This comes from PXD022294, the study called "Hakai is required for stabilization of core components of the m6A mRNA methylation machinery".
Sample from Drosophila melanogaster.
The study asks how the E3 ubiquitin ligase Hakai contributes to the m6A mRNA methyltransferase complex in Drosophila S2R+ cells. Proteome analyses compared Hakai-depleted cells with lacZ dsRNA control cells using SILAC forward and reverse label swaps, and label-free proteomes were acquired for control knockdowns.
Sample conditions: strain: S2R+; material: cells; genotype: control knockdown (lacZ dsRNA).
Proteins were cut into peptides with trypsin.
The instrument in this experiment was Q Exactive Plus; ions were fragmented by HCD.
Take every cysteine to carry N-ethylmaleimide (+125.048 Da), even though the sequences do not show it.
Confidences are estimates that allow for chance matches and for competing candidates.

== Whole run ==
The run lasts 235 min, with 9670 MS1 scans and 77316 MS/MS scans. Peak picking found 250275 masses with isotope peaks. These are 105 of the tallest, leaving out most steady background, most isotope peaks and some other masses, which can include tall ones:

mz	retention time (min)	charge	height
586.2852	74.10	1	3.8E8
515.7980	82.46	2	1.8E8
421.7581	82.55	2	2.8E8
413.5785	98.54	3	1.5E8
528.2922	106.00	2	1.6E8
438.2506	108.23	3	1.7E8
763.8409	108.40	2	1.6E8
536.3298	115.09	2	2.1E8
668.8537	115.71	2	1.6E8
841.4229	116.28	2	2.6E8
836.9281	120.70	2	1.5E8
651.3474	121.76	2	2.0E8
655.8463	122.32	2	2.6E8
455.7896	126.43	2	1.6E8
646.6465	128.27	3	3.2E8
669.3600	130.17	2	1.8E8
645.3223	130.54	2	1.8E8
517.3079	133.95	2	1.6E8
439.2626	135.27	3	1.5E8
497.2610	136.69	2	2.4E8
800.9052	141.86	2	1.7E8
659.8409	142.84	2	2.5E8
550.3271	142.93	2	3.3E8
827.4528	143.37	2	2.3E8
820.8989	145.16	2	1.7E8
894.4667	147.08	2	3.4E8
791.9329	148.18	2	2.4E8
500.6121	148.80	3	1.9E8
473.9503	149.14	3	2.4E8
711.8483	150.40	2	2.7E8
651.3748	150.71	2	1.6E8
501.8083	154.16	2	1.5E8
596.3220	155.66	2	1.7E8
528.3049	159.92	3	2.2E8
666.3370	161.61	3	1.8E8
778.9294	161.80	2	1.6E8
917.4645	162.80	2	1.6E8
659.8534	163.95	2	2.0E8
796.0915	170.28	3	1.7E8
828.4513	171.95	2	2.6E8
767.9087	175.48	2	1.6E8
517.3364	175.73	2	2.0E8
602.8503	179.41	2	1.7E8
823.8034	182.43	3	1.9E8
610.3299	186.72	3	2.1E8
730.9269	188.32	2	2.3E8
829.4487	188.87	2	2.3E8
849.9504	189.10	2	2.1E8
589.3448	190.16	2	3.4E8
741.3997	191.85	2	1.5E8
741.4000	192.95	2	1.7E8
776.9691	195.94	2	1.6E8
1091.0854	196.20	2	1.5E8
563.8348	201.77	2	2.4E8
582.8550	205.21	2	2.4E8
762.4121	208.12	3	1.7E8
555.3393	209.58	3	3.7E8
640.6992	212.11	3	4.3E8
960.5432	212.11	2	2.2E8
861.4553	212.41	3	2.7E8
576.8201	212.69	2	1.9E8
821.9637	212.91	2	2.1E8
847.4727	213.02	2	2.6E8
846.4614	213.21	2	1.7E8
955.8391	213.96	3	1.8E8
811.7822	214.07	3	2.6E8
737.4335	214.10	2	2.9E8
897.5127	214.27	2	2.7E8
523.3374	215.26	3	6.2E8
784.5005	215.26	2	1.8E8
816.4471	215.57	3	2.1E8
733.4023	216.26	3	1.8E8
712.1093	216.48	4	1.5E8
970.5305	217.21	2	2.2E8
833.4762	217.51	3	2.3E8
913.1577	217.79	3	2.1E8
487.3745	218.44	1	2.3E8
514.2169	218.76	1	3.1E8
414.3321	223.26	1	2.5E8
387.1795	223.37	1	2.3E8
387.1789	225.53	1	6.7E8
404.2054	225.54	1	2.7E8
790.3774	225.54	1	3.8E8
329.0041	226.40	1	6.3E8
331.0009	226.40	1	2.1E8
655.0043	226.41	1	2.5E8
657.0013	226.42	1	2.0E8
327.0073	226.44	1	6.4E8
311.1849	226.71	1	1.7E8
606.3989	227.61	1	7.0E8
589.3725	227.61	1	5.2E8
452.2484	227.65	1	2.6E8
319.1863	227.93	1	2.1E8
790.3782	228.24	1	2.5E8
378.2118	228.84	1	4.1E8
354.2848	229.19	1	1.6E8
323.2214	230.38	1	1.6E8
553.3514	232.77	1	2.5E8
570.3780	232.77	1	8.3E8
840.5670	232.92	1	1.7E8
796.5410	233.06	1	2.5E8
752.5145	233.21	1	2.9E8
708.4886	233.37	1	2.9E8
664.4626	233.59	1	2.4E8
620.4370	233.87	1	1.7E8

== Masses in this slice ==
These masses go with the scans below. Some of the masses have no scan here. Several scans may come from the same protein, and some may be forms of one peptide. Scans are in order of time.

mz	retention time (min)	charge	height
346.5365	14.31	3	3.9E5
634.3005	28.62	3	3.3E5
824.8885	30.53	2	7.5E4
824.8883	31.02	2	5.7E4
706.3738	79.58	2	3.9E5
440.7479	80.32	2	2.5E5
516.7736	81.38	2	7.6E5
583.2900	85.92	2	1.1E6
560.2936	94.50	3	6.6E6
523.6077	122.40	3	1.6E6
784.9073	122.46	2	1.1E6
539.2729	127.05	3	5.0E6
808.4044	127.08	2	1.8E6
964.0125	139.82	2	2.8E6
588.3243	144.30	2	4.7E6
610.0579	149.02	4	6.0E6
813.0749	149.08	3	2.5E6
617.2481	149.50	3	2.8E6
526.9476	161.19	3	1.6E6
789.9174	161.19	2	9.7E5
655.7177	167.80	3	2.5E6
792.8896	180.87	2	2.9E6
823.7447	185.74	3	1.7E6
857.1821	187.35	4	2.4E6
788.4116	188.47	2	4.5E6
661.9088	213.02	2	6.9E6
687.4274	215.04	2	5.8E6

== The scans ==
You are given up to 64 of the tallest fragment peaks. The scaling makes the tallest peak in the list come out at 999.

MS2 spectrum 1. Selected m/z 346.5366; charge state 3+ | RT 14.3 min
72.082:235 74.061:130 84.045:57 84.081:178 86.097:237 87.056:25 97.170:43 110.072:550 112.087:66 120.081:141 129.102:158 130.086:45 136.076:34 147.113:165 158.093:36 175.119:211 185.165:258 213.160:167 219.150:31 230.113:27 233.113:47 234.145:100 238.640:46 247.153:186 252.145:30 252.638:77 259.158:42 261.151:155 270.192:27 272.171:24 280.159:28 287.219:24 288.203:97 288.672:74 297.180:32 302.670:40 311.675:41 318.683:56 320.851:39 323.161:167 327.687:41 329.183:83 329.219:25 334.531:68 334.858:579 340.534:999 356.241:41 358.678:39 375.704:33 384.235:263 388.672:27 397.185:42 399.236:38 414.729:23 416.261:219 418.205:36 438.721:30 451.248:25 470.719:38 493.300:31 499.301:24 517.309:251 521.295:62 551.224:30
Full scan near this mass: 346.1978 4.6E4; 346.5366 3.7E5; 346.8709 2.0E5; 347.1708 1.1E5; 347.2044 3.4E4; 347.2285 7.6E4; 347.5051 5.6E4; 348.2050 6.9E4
Top candidate: RVHQTIQR
Probability correct: 0.60
Alternatives: RVQHTIQR 0.10; RVHQTQIR 0.05; none of these 0.25
These differ by one swap of neighbours.
Protein: Centrosomal protein of 131 kDa (dila, A1Z7Z9), if the peptide is right
Fragment matches for the first candidate:
  72.082 V immonium
  74.061 T immonium
  84.045 Q-NH3 immonium
  86.097 L/I immonium
  110.072 H immonium
  112.087 R-NH3 immonium
  120.081 b2-NH3 2+
  158.093 y1-NH3
  175.119 y1
  230.113 internal-QT
  252.145 b4-H2O 2+
  252.638 b4-NH3 2+
  259.158 y4 2+
  261.151 b4 2+
  302.670 b5-H2O 2+
  311.675 b5 2+
  340.534 p-H2O 3+
  399.236 y3-NH3
  416.261 y3
  493.300 a4
  499.301 y4-H2O
  517.309 y4
  521.295 b4

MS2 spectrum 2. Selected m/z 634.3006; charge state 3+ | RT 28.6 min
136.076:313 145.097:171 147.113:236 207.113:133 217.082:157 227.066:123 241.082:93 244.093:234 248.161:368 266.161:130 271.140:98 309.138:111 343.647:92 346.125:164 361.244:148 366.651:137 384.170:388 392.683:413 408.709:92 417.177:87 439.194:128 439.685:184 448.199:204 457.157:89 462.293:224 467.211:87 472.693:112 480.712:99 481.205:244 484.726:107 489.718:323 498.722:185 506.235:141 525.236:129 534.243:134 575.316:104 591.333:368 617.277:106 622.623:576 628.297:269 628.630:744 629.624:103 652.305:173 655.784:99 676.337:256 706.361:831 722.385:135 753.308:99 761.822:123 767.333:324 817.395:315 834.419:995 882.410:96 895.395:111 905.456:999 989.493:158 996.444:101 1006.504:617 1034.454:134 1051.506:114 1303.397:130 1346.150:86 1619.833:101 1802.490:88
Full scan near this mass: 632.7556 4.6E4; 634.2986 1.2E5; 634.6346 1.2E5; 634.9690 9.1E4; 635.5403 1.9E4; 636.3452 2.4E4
Top candidate: HKEEQDQTAQDETLTK
Probability correct: 0.99
Alternatives: none
Protein: LD47995p (dSLC5A3, Q8SWV5)
Fragment matches:
  147.113 y1
  244.093 internal-QD
  248.161 y2
  266.161 b2
  346.125 internal-DET
  361.244 y3
  384.170 b6 2+
  408.709 y7-H2O 2+
  439.194 b7-H2O 2+
  439.685 b7-NH3 2+
  448.199 b7 2+
  462.293 y4
  489.718 b8-H2O 2+
  498.722 b8 2+
  506.235 b4-H2O
  525.236 b9-H2O 2+
  534.243 b9 2+
  591.333 y5
  628.297 p-H2O 3+
  628.630 p-NH3 3+
  652.305 b5
  655.784 b11 2+
  706.361 y6
  761.822 b13-H2O 2+
  767.333 b6
  817.395 y7-NH3
  834.419 y7
  882.410 y15 2+
  895.395 b7
  905.456 y8
  996.444 b8
  1006.504 y9

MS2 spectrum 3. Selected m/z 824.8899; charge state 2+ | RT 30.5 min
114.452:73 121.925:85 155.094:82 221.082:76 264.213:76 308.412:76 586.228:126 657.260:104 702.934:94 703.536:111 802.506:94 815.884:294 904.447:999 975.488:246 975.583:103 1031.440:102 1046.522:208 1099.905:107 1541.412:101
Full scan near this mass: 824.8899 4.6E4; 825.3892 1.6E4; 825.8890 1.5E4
Top candidate: QVNNM(ox)AAPSGTASTQR
Probability correct: 0.60
Alternatives: none of these 0.40
Protein: Protein stoned-B (stnB, Q24212), if the peptide is right
Fragment matches:
  586.228 b5-NH3
  657.260 b6-NH3
  815.884 p-H2O 2+
  904.447 y9
  975.488 y10
  1046.522 y11

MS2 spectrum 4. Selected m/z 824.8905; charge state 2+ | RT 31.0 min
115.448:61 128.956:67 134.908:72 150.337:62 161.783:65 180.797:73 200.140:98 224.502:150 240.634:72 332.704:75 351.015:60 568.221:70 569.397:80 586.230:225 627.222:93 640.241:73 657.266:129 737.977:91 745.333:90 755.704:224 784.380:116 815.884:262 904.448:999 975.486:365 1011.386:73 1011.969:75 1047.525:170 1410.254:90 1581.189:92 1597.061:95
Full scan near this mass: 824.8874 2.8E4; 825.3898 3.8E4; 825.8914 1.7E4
Top candidate: QVNNM(ox)AAPSGTASTQR
Probability correct: 0.60
Alternatives: none of these 0.40
Protein: Protein stoned-B (stnB, Q24212), if the peptide is right
Fragment matches:
  200.140 a2
  586.230 b5-NH3
  657.266 b6-NH3
  745.333 b7
  815.884 p-H2O 2+
  904.448 y9
  975.486 y10

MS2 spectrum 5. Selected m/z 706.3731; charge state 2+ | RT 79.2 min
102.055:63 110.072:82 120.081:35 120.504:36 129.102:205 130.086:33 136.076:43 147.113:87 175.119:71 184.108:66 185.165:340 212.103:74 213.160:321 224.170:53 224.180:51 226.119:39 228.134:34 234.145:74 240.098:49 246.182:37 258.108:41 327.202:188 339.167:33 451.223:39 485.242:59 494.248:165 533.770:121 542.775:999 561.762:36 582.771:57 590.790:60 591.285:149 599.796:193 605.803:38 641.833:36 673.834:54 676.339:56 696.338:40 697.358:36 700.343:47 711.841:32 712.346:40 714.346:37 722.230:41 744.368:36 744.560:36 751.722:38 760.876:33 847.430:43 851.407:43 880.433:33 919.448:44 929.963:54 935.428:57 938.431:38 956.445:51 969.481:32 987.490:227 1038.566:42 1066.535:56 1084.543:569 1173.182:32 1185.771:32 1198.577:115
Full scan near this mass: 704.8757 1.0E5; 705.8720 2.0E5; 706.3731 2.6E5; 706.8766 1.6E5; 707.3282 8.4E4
Top candidate: not identified

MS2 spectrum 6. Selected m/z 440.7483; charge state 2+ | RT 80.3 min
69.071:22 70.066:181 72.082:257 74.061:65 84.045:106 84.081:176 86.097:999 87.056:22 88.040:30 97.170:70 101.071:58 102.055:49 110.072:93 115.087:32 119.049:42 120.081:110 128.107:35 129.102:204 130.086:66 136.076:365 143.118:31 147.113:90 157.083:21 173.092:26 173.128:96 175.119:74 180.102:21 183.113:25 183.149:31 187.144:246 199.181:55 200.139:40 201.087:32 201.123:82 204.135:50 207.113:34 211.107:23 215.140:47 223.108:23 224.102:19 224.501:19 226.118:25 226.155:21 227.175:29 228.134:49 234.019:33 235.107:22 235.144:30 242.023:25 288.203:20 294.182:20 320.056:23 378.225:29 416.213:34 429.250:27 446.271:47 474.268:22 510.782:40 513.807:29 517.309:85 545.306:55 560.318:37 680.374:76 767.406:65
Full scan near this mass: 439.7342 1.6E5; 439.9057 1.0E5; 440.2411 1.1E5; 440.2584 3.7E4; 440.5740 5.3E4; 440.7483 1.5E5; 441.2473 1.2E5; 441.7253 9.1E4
Top candidate: LSYAASLR
Probability correct: 0.99
Alternatives: none
Protein: Solute carrier family 35 member F5 (Dmel\CG8195, Q7K3M9)
Fragment matches:
  86.097 L/I immonium
  136.076 Y immonium
  173.128 a2
  175.119 y1
  183.113 b2-H2O
  201.123 b2
  288.203 y2
  429.250 y4-NH3
  446.271 y4
  517.309 y5
  680.374 y6
  767.406 y7

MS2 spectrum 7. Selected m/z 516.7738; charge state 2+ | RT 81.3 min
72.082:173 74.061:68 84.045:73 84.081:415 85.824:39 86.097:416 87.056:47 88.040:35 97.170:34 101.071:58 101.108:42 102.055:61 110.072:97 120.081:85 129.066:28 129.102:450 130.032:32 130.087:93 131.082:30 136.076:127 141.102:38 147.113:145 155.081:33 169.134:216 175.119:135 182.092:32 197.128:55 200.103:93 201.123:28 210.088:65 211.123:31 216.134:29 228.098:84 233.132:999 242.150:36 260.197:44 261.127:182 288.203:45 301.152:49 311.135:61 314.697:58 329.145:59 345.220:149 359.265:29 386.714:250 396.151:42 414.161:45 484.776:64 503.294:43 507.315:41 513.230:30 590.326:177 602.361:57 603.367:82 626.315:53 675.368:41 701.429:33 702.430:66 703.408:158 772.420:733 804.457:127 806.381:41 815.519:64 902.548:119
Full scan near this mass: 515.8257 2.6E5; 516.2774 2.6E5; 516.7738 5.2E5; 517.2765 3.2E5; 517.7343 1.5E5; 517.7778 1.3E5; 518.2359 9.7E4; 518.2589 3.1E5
Top candidate: unknown

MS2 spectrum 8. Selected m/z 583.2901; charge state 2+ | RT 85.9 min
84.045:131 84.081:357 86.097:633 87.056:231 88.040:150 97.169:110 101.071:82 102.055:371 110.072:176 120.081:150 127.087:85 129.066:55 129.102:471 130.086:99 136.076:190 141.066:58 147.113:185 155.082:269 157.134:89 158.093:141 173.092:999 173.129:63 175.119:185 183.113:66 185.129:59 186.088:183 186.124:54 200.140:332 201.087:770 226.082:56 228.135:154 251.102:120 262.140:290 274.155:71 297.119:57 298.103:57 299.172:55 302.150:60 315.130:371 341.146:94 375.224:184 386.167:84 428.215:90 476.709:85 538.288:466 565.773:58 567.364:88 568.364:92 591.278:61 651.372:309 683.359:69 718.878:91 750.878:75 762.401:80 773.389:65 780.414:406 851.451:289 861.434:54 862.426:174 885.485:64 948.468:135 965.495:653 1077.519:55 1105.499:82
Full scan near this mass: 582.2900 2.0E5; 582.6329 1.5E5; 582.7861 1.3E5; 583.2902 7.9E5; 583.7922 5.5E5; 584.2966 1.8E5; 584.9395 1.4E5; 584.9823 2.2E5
Top candidate: AENAEIYLDK
Probability correct: 0.99
Alternatives: none
Protein: LD47995p (dSLC5A3, Q8SWV5)
Fragment matches:
  84.045 E-H2O immonium
  84.081 K-NH3 immonium
  86.097 L/I immonium
  87.056 N immonium
  88.040 D immonium
  102.055 E immonium
  129.102 y1-H2O
  130.086 y1-NH3
  136.076 Y immonium
  147.113 y1
  158.093 internal-NA-CO
  173.092 a2
  186.088 internal-NA
  201.087 b2
  262.140 y2
  297.119 b3-H2O
  298.103 b3-NH3
  315.130 b3
  375.224 y3
  386.167 b4
  428.215 internal-NAEI
  538.288 y4
  651.372 y5
  762.401 y6-H2O
  780.414 y6
  851.451 y7
  948.468 y8-NH3
  965.495 y8
  1077.519 y9-NH3

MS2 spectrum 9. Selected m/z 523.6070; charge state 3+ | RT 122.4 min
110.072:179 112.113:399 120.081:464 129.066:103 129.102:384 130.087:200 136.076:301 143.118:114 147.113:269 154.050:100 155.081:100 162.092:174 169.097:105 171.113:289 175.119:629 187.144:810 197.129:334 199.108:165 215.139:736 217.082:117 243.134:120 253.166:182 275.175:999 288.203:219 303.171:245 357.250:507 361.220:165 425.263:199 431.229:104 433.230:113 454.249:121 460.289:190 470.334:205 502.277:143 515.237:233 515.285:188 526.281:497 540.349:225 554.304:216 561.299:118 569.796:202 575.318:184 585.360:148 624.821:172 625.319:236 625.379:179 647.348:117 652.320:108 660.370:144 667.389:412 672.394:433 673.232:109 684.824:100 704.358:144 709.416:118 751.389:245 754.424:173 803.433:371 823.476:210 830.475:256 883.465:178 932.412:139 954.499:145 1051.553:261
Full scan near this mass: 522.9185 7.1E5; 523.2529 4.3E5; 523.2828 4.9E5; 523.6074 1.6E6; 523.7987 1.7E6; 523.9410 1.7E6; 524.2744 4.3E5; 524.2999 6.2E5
Top candidate: KLGQIPCEDVSVR
Probability correct: 0.90
Alternatives: none
Protein: Protein stoned-B (stnB, Q24212)
Fragment matches:
  175.119 y1
  361.220 y3
  433.230 b7 2+
  460.289 y4
  515.237 y8 2+
  540.349 b5
  575.318 y5
  704.358 y6
  932.412 y7

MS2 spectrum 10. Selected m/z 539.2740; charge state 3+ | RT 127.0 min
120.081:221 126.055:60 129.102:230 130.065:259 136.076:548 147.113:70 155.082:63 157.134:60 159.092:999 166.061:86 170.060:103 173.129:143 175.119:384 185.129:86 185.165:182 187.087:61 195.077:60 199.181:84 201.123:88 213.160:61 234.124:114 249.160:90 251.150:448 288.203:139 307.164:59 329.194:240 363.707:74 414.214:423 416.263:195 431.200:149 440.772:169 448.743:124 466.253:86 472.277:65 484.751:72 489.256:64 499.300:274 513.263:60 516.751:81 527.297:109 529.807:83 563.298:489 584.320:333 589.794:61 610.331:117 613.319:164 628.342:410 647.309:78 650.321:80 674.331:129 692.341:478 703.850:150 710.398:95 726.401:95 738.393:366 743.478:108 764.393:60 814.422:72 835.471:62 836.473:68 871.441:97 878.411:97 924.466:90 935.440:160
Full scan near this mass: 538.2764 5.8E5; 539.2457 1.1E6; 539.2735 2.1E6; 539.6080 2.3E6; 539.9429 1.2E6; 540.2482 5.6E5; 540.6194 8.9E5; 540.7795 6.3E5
Top candidate: LHYIGPGWEM(ox)QLR
Probability correct: 0.99
Alternatives: none
Protein: Protein stoned-B (stnB, Q24212)
Fragment matches:
  136.076 Y immonium
  155.082 internal-GP
  159.092 W immonium
  175.119 y1
  251.150 b2
  288.203 y2
  414.214 b3
  416.263 y3
  431.200 y6-NH3 2+
  484.751 y8-CH4SO 2+
  499.300 a4
  516.751 y8 2+
  527.297 b4
  563.298 y4
  584.320 b5
  628.342 y5-CH4SO
  674.331 y5-H2O
  692.341 y5
  710.398 a7
  738.393 b7
  814.422 y6-CH4SO
  871.441 y7-CH4SO
  878.411 y6
  924.466 b8
  935.440 y7

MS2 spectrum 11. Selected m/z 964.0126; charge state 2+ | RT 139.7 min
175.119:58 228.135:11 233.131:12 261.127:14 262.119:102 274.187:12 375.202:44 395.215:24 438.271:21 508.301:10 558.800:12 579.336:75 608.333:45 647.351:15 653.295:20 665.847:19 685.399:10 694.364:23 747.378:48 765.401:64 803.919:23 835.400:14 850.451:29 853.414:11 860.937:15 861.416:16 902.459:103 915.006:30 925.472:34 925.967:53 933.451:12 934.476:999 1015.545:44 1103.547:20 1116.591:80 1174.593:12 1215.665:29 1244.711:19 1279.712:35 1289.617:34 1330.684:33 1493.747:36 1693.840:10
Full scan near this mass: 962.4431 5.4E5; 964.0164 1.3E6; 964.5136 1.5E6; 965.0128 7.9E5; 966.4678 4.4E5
Top candidate: unassigned

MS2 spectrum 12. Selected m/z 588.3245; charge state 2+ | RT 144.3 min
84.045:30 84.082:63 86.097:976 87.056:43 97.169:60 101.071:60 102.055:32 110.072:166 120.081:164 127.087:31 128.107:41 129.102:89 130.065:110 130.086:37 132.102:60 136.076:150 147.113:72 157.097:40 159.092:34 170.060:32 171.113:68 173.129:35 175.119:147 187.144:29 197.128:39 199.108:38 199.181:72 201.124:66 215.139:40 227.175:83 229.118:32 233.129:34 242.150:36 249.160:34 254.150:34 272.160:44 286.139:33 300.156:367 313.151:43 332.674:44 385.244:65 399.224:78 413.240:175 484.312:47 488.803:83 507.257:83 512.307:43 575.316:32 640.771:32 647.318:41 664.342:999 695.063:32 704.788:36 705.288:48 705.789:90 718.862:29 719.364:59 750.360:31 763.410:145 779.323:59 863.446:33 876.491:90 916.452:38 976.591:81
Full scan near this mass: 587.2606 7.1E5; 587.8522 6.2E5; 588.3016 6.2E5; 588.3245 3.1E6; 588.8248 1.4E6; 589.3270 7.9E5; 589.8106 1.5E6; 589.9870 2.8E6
Top candidate: ADILVPGFTSR
Probability correct: 0.90
Alternatives: none
Protein: Protein stoned-B (stnB, Q24212)
Fragment matches:
  86.097 L/I immonium
  120.081 F immonium
  175.119 y1
  197.128 internal-VP
  199.181 internal-IL-CO
  201.124 internal-DI-CO
  227.175 internal-IL
  229.118 internal-DI
  254.150 internal-VPG
  272.160 a3
  300.156 b3
  332.674 y6 2+
  385.244 a4
  413.240 b4
  484.312 a5
  512.307 b5
  647.318 y6-NH3
  664.342 y6
  763.410 y7
  876.491 y8

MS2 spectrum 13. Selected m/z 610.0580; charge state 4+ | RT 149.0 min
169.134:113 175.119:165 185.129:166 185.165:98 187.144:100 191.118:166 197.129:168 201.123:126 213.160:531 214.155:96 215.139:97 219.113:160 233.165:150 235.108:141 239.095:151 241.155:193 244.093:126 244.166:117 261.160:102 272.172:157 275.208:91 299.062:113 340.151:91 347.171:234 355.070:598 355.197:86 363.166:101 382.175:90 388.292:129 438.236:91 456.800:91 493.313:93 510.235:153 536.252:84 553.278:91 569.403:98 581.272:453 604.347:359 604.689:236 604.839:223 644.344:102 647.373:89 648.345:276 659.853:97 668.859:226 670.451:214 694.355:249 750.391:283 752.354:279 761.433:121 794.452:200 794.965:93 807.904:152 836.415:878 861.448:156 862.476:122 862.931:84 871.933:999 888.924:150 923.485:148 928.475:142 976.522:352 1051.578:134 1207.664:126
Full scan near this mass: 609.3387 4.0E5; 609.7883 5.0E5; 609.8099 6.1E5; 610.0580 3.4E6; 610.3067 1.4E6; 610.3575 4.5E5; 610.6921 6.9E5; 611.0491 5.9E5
Top candidate: FAQYAIAGDYEGVKEFGSDLKK as its M+1 isotope
Probability correct: 0.99
Alternatives: none
Protein: Protein stoned-B (stnB, Q24212)
Fragment matches:
  185.129 internal-AI
  191.118 a2
  219.113 b2
  235.108 internal-YA
  244.093 internal-AGD
  275.208 y2
  347.171 b3
  363.166 internal-AQY
  388.292 y3
  510.235 b4
  553.278 a5
  581.272 b5
  647.373 y6
  659.853 y12-H2O 2+
  668.859 y12 2+
  694.355 b6
  750.391 y13 2+
  807.904 y14 2+
  836.415 y15 2+
  862.931 y16-H2O 2+
  871.933 y16 2+
  923.485 y8
  928.475 y17 2+
  1051.578 y9
  1207.664 y11

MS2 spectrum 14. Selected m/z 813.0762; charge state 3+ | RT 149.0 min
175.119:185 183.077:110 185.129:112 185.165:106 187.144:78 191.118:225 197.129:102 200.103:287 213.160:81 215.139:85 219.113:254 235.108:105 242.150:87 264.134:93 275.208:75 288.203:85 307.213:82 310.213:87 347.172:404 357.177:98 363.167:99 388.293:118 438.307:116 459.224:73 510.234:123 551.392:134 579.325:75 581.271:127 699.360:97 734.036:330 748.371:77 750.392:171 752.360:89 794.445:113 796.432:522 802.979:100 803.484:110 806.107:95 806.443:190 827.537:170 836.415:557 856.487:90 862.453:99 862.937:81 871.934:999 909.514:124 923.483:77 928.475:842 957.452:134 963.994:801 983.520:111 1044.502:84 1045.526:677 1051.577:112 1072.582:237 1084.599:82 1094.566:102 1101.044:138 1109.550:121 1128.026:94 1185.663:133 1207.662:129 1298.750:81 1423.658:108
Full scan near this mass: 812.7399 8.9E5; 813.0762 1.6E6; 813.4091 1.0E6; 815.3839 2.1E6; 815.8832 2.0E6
Top candidate: FAQYAIAGDYEGVKEFGSDLKK as its M+1 isotope
Probability correct: 0.99
Alternatives: none
Protein: Protein stoned-B (stnB, Q24212)
Fragment matches:
  185.129 internal-AI
  191.118 a2
  200.103 internal-AQ
  219.113 b2
  235.108 internal-YA
  242.150 internal-IAG
  275.208 y2
  347.172 b3
  357.177 internal-IAGD
  363.167 internal-AQY
  388.293 y3
  510.234 b4
  581.271 b5
  748.371 b7-NH3
  750.392 y13 2+
  794.445 y7
  836.415 y15 2+
  871.934 y16 2+
  923.483 y8
  928.475 y17 2+
  963.994 y18 2+
  1045.526 y19 2+
  1051.577 y9
  1101.044 y20-NH3 2+
  1109.550 y20 2+
  1207.662 y11

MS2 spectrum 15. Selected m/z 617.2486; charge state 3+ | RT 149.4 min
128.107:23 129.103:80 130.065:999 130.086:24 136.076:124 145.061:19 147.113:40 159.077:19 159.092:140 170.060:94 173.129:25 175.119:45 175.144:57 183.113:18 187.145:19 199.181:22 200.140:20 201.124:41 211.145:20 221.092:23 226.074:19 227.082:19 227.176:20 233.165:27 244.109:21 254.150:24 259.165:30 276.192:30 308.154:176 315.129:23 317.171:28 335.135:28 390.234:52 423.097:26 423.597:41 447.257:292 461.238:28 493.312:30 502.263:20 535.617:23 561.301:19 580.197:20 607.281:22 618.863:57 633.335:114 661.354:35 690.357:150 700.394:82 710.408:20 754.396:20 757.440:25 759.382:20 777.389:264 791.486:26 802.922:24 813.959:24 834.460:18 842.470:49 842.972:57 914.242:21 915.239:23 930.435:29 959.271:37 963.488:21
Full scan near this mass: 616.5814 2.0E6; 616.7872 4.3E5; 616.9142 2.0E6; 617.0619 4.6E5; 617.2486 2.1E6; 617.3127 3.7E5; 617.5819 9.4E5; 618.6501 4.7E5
Top candidate: no peptide assigned

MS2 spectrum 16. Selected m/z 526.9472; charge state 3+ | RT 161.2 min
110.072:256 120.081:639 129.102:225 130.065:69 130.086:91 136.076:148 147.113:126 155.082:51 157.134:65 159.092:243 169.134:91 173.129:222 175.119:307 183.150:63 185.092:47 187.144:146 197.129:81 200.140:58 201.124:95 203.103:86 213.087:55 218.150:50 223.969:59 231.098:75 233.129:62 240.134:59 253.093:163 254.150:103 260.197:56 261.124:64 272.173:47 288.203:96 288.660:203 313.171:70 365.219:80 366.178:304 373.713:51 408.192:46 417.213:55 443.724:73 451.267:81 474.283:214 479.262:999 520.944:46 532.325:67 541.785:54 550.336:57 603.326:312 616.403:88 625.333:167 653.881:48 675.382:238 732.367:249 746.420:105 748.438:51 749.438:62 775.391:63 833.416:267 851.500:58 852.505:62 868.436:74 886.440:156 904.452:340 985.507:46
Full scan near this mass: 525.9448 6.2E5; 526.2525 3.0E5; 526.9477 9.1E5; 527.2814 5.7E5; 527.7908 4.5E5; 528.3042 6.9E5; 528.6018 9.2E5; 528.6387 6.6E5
Top candidate: HDIIPVATEEWIR
Probability correct: 0.99
Alternatives: none
Protein: Protein stoned-B (stnB, Q24212)
Fragment matches:
  110.072 H immonium
  159.092 W immonium
  169.134 internal-PV-CO
  175.119 y1
  197.129 internal-PV
  203.103 internal-TE-CO
  213.087 internal-TE-H2O
  231.098 internal-TE
  240.134 b4 2+
  253.093 b2
  288.203 y2
  288.660 b5 2+
  366.178 b3
  373.713 b7 2+
  417.213 y6 2+
  443.724 y7-H2O 2+
  451.267 a4
  474.283 y3
  479.262 b4
  520.944 p-H2O 3+
  541.785 y9-H2O 2+
  603.326 y4
  675.382 b6
  732.367 y5
  746.420 b7
  833.416 y6
  886.440 y7-H2O
  904.452 y7
  985.507 y8-H2O

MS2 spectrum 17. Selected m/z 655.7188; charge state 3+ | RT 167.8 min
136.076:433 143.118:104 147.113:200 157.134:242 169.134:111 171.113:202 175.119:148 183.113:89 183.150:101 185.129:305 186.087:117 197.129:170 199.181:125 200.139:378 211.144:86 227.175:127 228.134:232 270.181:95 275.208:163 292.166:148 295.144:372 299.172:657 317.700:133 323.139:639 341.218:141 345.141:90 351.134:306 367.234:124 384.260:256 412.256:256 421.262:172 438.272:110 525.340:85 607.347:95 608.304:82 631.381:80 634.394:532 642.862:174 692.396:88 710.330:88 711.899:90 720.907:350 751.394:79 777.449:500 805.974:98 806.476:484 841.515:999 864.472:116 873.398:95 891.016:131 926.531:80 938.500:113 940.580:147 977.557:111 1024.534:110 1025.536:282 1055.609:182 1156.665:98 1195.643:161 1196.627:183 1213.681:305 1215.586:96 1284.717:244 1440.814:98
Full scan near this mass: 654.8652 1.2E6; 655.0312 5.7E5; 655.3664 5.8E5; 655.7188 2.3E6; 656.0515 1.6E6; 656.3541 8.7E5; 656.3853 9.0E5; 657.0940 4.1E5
Top candidate: IANILGVAGTDVPINEIKK
Probability correct: 0.99
Alternatives: none
Protein: Straightjacket, isoform C (stj, A0A0B4K866)
Fragment matches:
  143.118 internal-LG-CO
  147.113 y1
  157.134 a2
  169.134 internal-VP-CO
  171.113 internal-LG
  183.150 internal-PI-CO
  185.129 b2
  186.087 internal-AN
  197.129 internal-VP
  199.181 internal-IL-CO
  200.139 internal-NI-CO
  211.144 internal-PI
  227.175 internal-IL
  228.134 internal-NI
  270.181 internal-LGV
  275.208 y2
  299.172 b3
  341.218 internal-NIL
  345.141 internal-AGTD
  384.260 a4
  412.256 b4
  421.262 y7 2+
  525.340 b5
  607.347 y11 2+
  631.381 y5
  642.862 y12 2+
  692.396 y13 2+
  711.899 y14-H2O 2+
  720.907 y14 2+
  777.449 y15 2+
  841.515 y7
  891.016 y17 2+
  926.531 y18 2+
  940.580 y8
  1055.609 y9
  1156.665 y10
  1213.681 y11
  1284.717 y12
  1440.814 y14

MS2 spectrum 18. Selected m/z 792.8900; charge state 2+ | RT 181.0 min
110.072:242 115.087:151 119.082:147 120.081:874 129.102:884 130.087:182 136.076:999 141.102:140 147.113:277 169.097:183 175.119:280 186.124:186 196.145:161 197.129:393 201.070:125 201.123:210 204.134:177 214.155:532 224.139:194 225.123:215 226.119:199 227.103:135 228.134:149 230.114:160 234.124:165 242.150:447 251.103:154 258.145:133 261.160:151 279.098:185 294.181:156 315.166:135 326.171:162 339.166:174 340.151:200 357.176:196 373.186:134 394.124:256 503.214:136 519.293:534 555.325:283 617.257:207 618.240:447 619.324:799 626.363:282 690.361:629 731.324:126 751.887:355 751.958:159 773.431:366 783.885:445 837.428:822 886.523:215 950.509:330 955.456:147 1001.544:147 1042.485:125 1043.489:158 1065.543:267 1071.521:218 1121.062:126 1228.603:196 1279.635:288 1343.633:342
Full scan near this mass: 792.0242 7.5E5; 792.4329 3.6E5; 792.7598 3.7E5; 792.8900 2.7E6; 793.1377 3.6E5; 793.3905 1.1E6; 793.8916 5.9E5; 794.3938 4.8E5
Top candidate: QLDYDLFAPM(ox)LSR
Probability correct: 0.99
Alternatives: none
Protein: LD47995p (dSLC5A3, Q8SWV5)
Fragment matches:
  120.081 F immonium
  136.076 Y immonium
  141.102 internal-AP-CO
  169.097 internal-AP
  175.119 y1
  201.123 internal-LS
  214.155 a2
  224.139 b2-H2O
  225.123 b2-NH3
  242.150 b2
  251.103 internal-DY-CO
  261.160 internal-LF
  279.098 internal-DY
  339.166 b3-H2O
  340.151 b3-NH3
  357.176 b3
  394.124 internal-DYD
  503.214 b4-NH3
  555.325 y5-CH4SO
  617.257 b5-H2O
  618.240 b5-NH3
  619.324 y5
  626.363 y6-CH4SO
  690.361 y6
  731.324 b6-NH3
  773.431 y7-CH4SO
  783.885 p-H2O 2+
  837.428 y7
  950.509 y8
  1001.544 y9-CH4SO
  1065.543 y9
  1228.603 y10
  1279.635 y11-CH4SO
  1343.633 y11

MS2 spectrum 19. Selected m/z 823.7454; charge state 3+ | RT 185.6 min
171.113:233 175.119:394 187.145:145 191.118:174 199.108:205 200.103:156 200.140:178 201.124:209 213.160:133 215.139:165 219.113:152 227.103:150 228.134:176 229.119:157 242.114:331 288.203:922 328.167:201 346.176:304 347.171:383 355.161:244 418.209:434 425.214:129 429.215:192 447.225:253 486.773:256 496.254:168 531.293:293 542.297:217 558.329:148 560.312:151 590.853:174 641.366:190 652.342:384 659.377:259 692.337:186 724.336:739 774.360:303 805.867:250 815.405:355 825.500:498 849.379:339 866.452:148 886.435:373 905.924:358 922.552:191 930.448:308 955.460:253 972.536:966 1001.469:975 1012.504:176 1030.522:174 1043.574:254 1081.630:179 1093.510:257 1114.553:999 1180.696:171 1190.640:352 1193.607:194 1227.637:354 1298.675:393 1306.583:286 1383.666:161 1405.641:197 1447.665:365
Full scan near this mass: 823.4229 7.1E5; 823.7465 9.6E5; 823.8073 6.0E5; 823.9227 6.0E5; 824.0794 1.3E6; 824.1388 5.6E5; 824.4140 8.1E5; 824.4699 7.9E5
Top candidate: TPFTLVISYPEQYGVSHM(ox)DIR
Probability correct: 0.99
Alternatives: none
Protein: Straightjacket, isoform C (stj, A0A0B4K866)
Fragment matches:
  171.113 a2
  175.119 y1
  199.108 b2
  288.203 y2
  328.167 b3-H2O
  346.176 b3
  355.161 internal-PEQ
  429.215 b4-H2O
  447.225 b4
  542.297 b5-H2O
  558.329 internal-PFTLV
  560.312 b5
  641.366 b6-H2O
  659.377 b6
  692.337 y12-CH4SO 2+
  724.336 y12 2+
  774.360 y6
  805.867 y13 2+
  849.379 y14 2+
  866.452 y8-CH4SO
  905.924 y15 2+
  930.448 y8
  955.460 y16 2+
  1093.510 y9
  1383.666 y12-CH4SO
  1447.665 y12

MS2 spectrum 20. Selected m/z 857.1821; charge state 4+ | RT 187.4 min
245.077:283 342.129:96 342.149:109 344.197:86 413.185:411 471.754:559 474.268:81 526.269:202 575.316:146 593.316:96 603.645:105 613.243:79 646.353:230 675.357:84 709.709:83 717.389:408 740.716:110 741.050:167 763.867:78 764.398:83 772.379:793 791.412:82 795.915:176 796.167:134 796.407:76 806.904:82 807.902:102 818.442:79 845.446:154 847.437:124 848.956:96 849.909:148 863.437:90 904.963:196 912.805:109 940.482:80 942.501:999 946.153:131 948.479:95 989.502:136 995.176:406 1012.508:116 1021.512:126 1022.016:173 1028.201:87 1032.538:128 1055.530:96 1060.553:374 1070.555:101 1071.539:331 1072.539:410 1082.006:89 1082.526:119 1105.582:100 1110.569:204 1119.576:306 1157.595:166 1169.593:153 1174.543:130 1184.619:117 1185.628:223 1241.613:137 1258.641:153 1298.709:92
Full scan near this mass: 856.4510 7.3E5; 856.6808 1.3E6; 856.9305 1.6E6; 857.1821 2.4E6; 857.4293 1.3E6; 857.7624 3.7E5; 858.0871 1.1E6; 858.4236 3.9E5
Top candidate: DEPVFTSLLIRPDESTHDITSQPQAATGLER as its M+2 isotope
Probability correct: 0.90
Alternatives: none
Protein: Protein stoned-B (stnB, Q24212)
Fragment matches:
  245.077 b2
  342.129 b3
  344.197 internal-PVF
  471.754 y9 2+
  474.268 y4
  575.316 y5
  646.353 y6
  717.389 y7
  845.446 y8
  942.501 y9
  946.153 y26 3+
  995.176 y27 3+
  1028.201 y28 3+
  1060.553 y29 3+
  1070.555 y10
  1157.595 y11
  1241.613 b22 2+
  1258.641 y12

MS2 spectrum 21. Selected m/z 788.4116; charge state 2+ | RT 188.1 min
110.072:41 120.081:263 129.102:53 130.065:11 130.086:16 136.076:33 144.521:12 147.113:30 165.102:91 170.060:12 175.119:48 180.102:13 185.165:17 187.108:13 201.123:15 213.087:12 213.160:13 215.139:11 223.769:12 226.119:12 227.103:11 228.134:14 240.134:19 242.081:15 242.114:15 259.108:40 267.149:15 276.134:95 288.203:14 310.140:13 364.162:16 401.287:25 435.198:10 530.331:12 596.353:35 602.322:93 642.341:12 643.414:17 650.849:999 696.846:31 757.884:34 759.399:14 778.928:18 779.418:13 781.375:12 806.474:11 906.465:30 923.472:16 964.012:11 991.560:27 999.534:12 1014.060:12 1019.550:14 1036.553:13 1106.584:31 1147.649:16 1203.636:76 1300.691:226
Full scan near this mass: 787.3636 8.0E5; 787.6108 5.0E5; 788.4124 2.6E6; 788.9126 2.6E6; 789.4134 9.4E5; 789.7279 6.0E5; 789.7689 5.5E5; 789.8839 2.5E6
Top candidate: FQPPDANYIELLR
Probability correct: 0.99
Alternatives: none
Protein: Protein stoned-B (stnB, Q24212)
Fragment matches:
  120.081 F immonium
  136.076 Y immonium
  175.119 y1
  213.087 internal-PD
  226.119 internal-QP
  259.108 b2-NH3
  276.134 b2
  288.203 y2
  310.140 internal-PPD
  401.287 y3
  530.331 y4
  602.322 y10 2+
  642.341 y11-NH3 2+
  643.414 y5
  650.849 y11 2+
  806.474 y6
  991.560 y8
  1106.584 y9
  1203.636 y10
  1300.691 y11

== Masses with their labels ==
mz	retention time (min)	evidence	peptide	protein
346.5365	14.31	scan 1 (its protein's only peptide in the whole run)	RVHQTIQR (uncertain)	dila, if the peptide is right (rests on one peptide)
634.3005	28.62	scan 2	HKEEQDQTAQDETLTK	dSLC5A3
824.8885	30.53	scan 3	QVNNM(ox)AAPSGTASTQR (uncertain)	stnB, if the peptide is right
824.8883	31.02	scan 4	QVNNM(ox)AAPSGTASTQR (uncertain)	stnB, if the peptide is right
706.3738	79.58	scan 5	unassigned	-
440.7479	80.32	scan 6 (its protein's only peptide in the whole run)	LSYAASLR	Solute carrier family 35 member F5 (Q7K3M9) (rests on one peptide)
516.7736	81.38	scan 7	unassigned	-
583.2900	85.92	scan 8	AENAEIYLDK	dSLC5A3
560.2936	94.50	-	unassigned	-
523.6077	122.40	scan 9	KLGQIPCEDVSVR	stnB
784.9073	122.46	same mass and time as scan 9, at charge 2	KLGQIPCEDVSVR	stnB
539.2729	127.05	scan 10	LHYIGPGWEM(ox)QLR	stnB
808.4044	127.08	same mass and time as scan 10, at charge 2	LHYIGPGWEM(ox)QLR	stnB
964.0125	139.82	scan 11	unassigned	-
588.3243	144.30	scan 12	ADILVPGFTSR	stnB
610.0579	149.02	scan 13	FAQYAIAGDYEGVKEFGSDLKK as its M+1 isotope	stnB
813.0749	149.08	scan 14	FAQYAIAGDYEGVKEFGSDLKK as its M+1 isotope	stnB
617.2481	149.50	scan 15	unassigned	-
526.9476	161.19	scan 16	HDIIPVATEEWIR	stnB
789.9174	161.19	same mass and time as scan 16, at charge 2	HDIIPVATEEWIR	stnB
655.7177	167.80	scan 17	IANILGVAGTDVPINEIKK	stj
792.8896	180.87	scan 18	QLDYDLFAPM(ox)LSR	dSLC5A3
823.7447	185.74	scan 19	TPFTLVISYPEQYGVSHM(ox)DIR	stj
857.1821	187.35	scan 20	DEPVFTSLLIRPDESTHDITSQPQAATGLER as its M+2 isotope	stnB
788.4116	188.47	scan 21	FQPPDANYIELLR	stnB
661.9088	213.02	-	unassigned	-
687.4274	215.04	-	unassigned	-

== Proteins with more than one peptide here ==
- Scans 2, 8 and 18: 3 peptides of LD47995p (dSLC5A3, Q8SWV5). These scans cover residues 538-547, 551-563 and 568-583 of its 587 residues.
- Scans 9, 10, 12, 13, 14, 16, 20 and 21: 7 peptides of Protein stoned-B (stnB, Q24212). These scans cover residues 353-383, 722-734, 834-855, 966-978, 1001-1013 and 1043-1066 of its 1262 residues. Scans 3 and 4 may belong here too.
- Scans 17 and 19: 2 peptides of Straightjacket, isoform C (stj, A0A0B4K866). These scans cover residues 571-589 and 698-718 of its 1271 residues.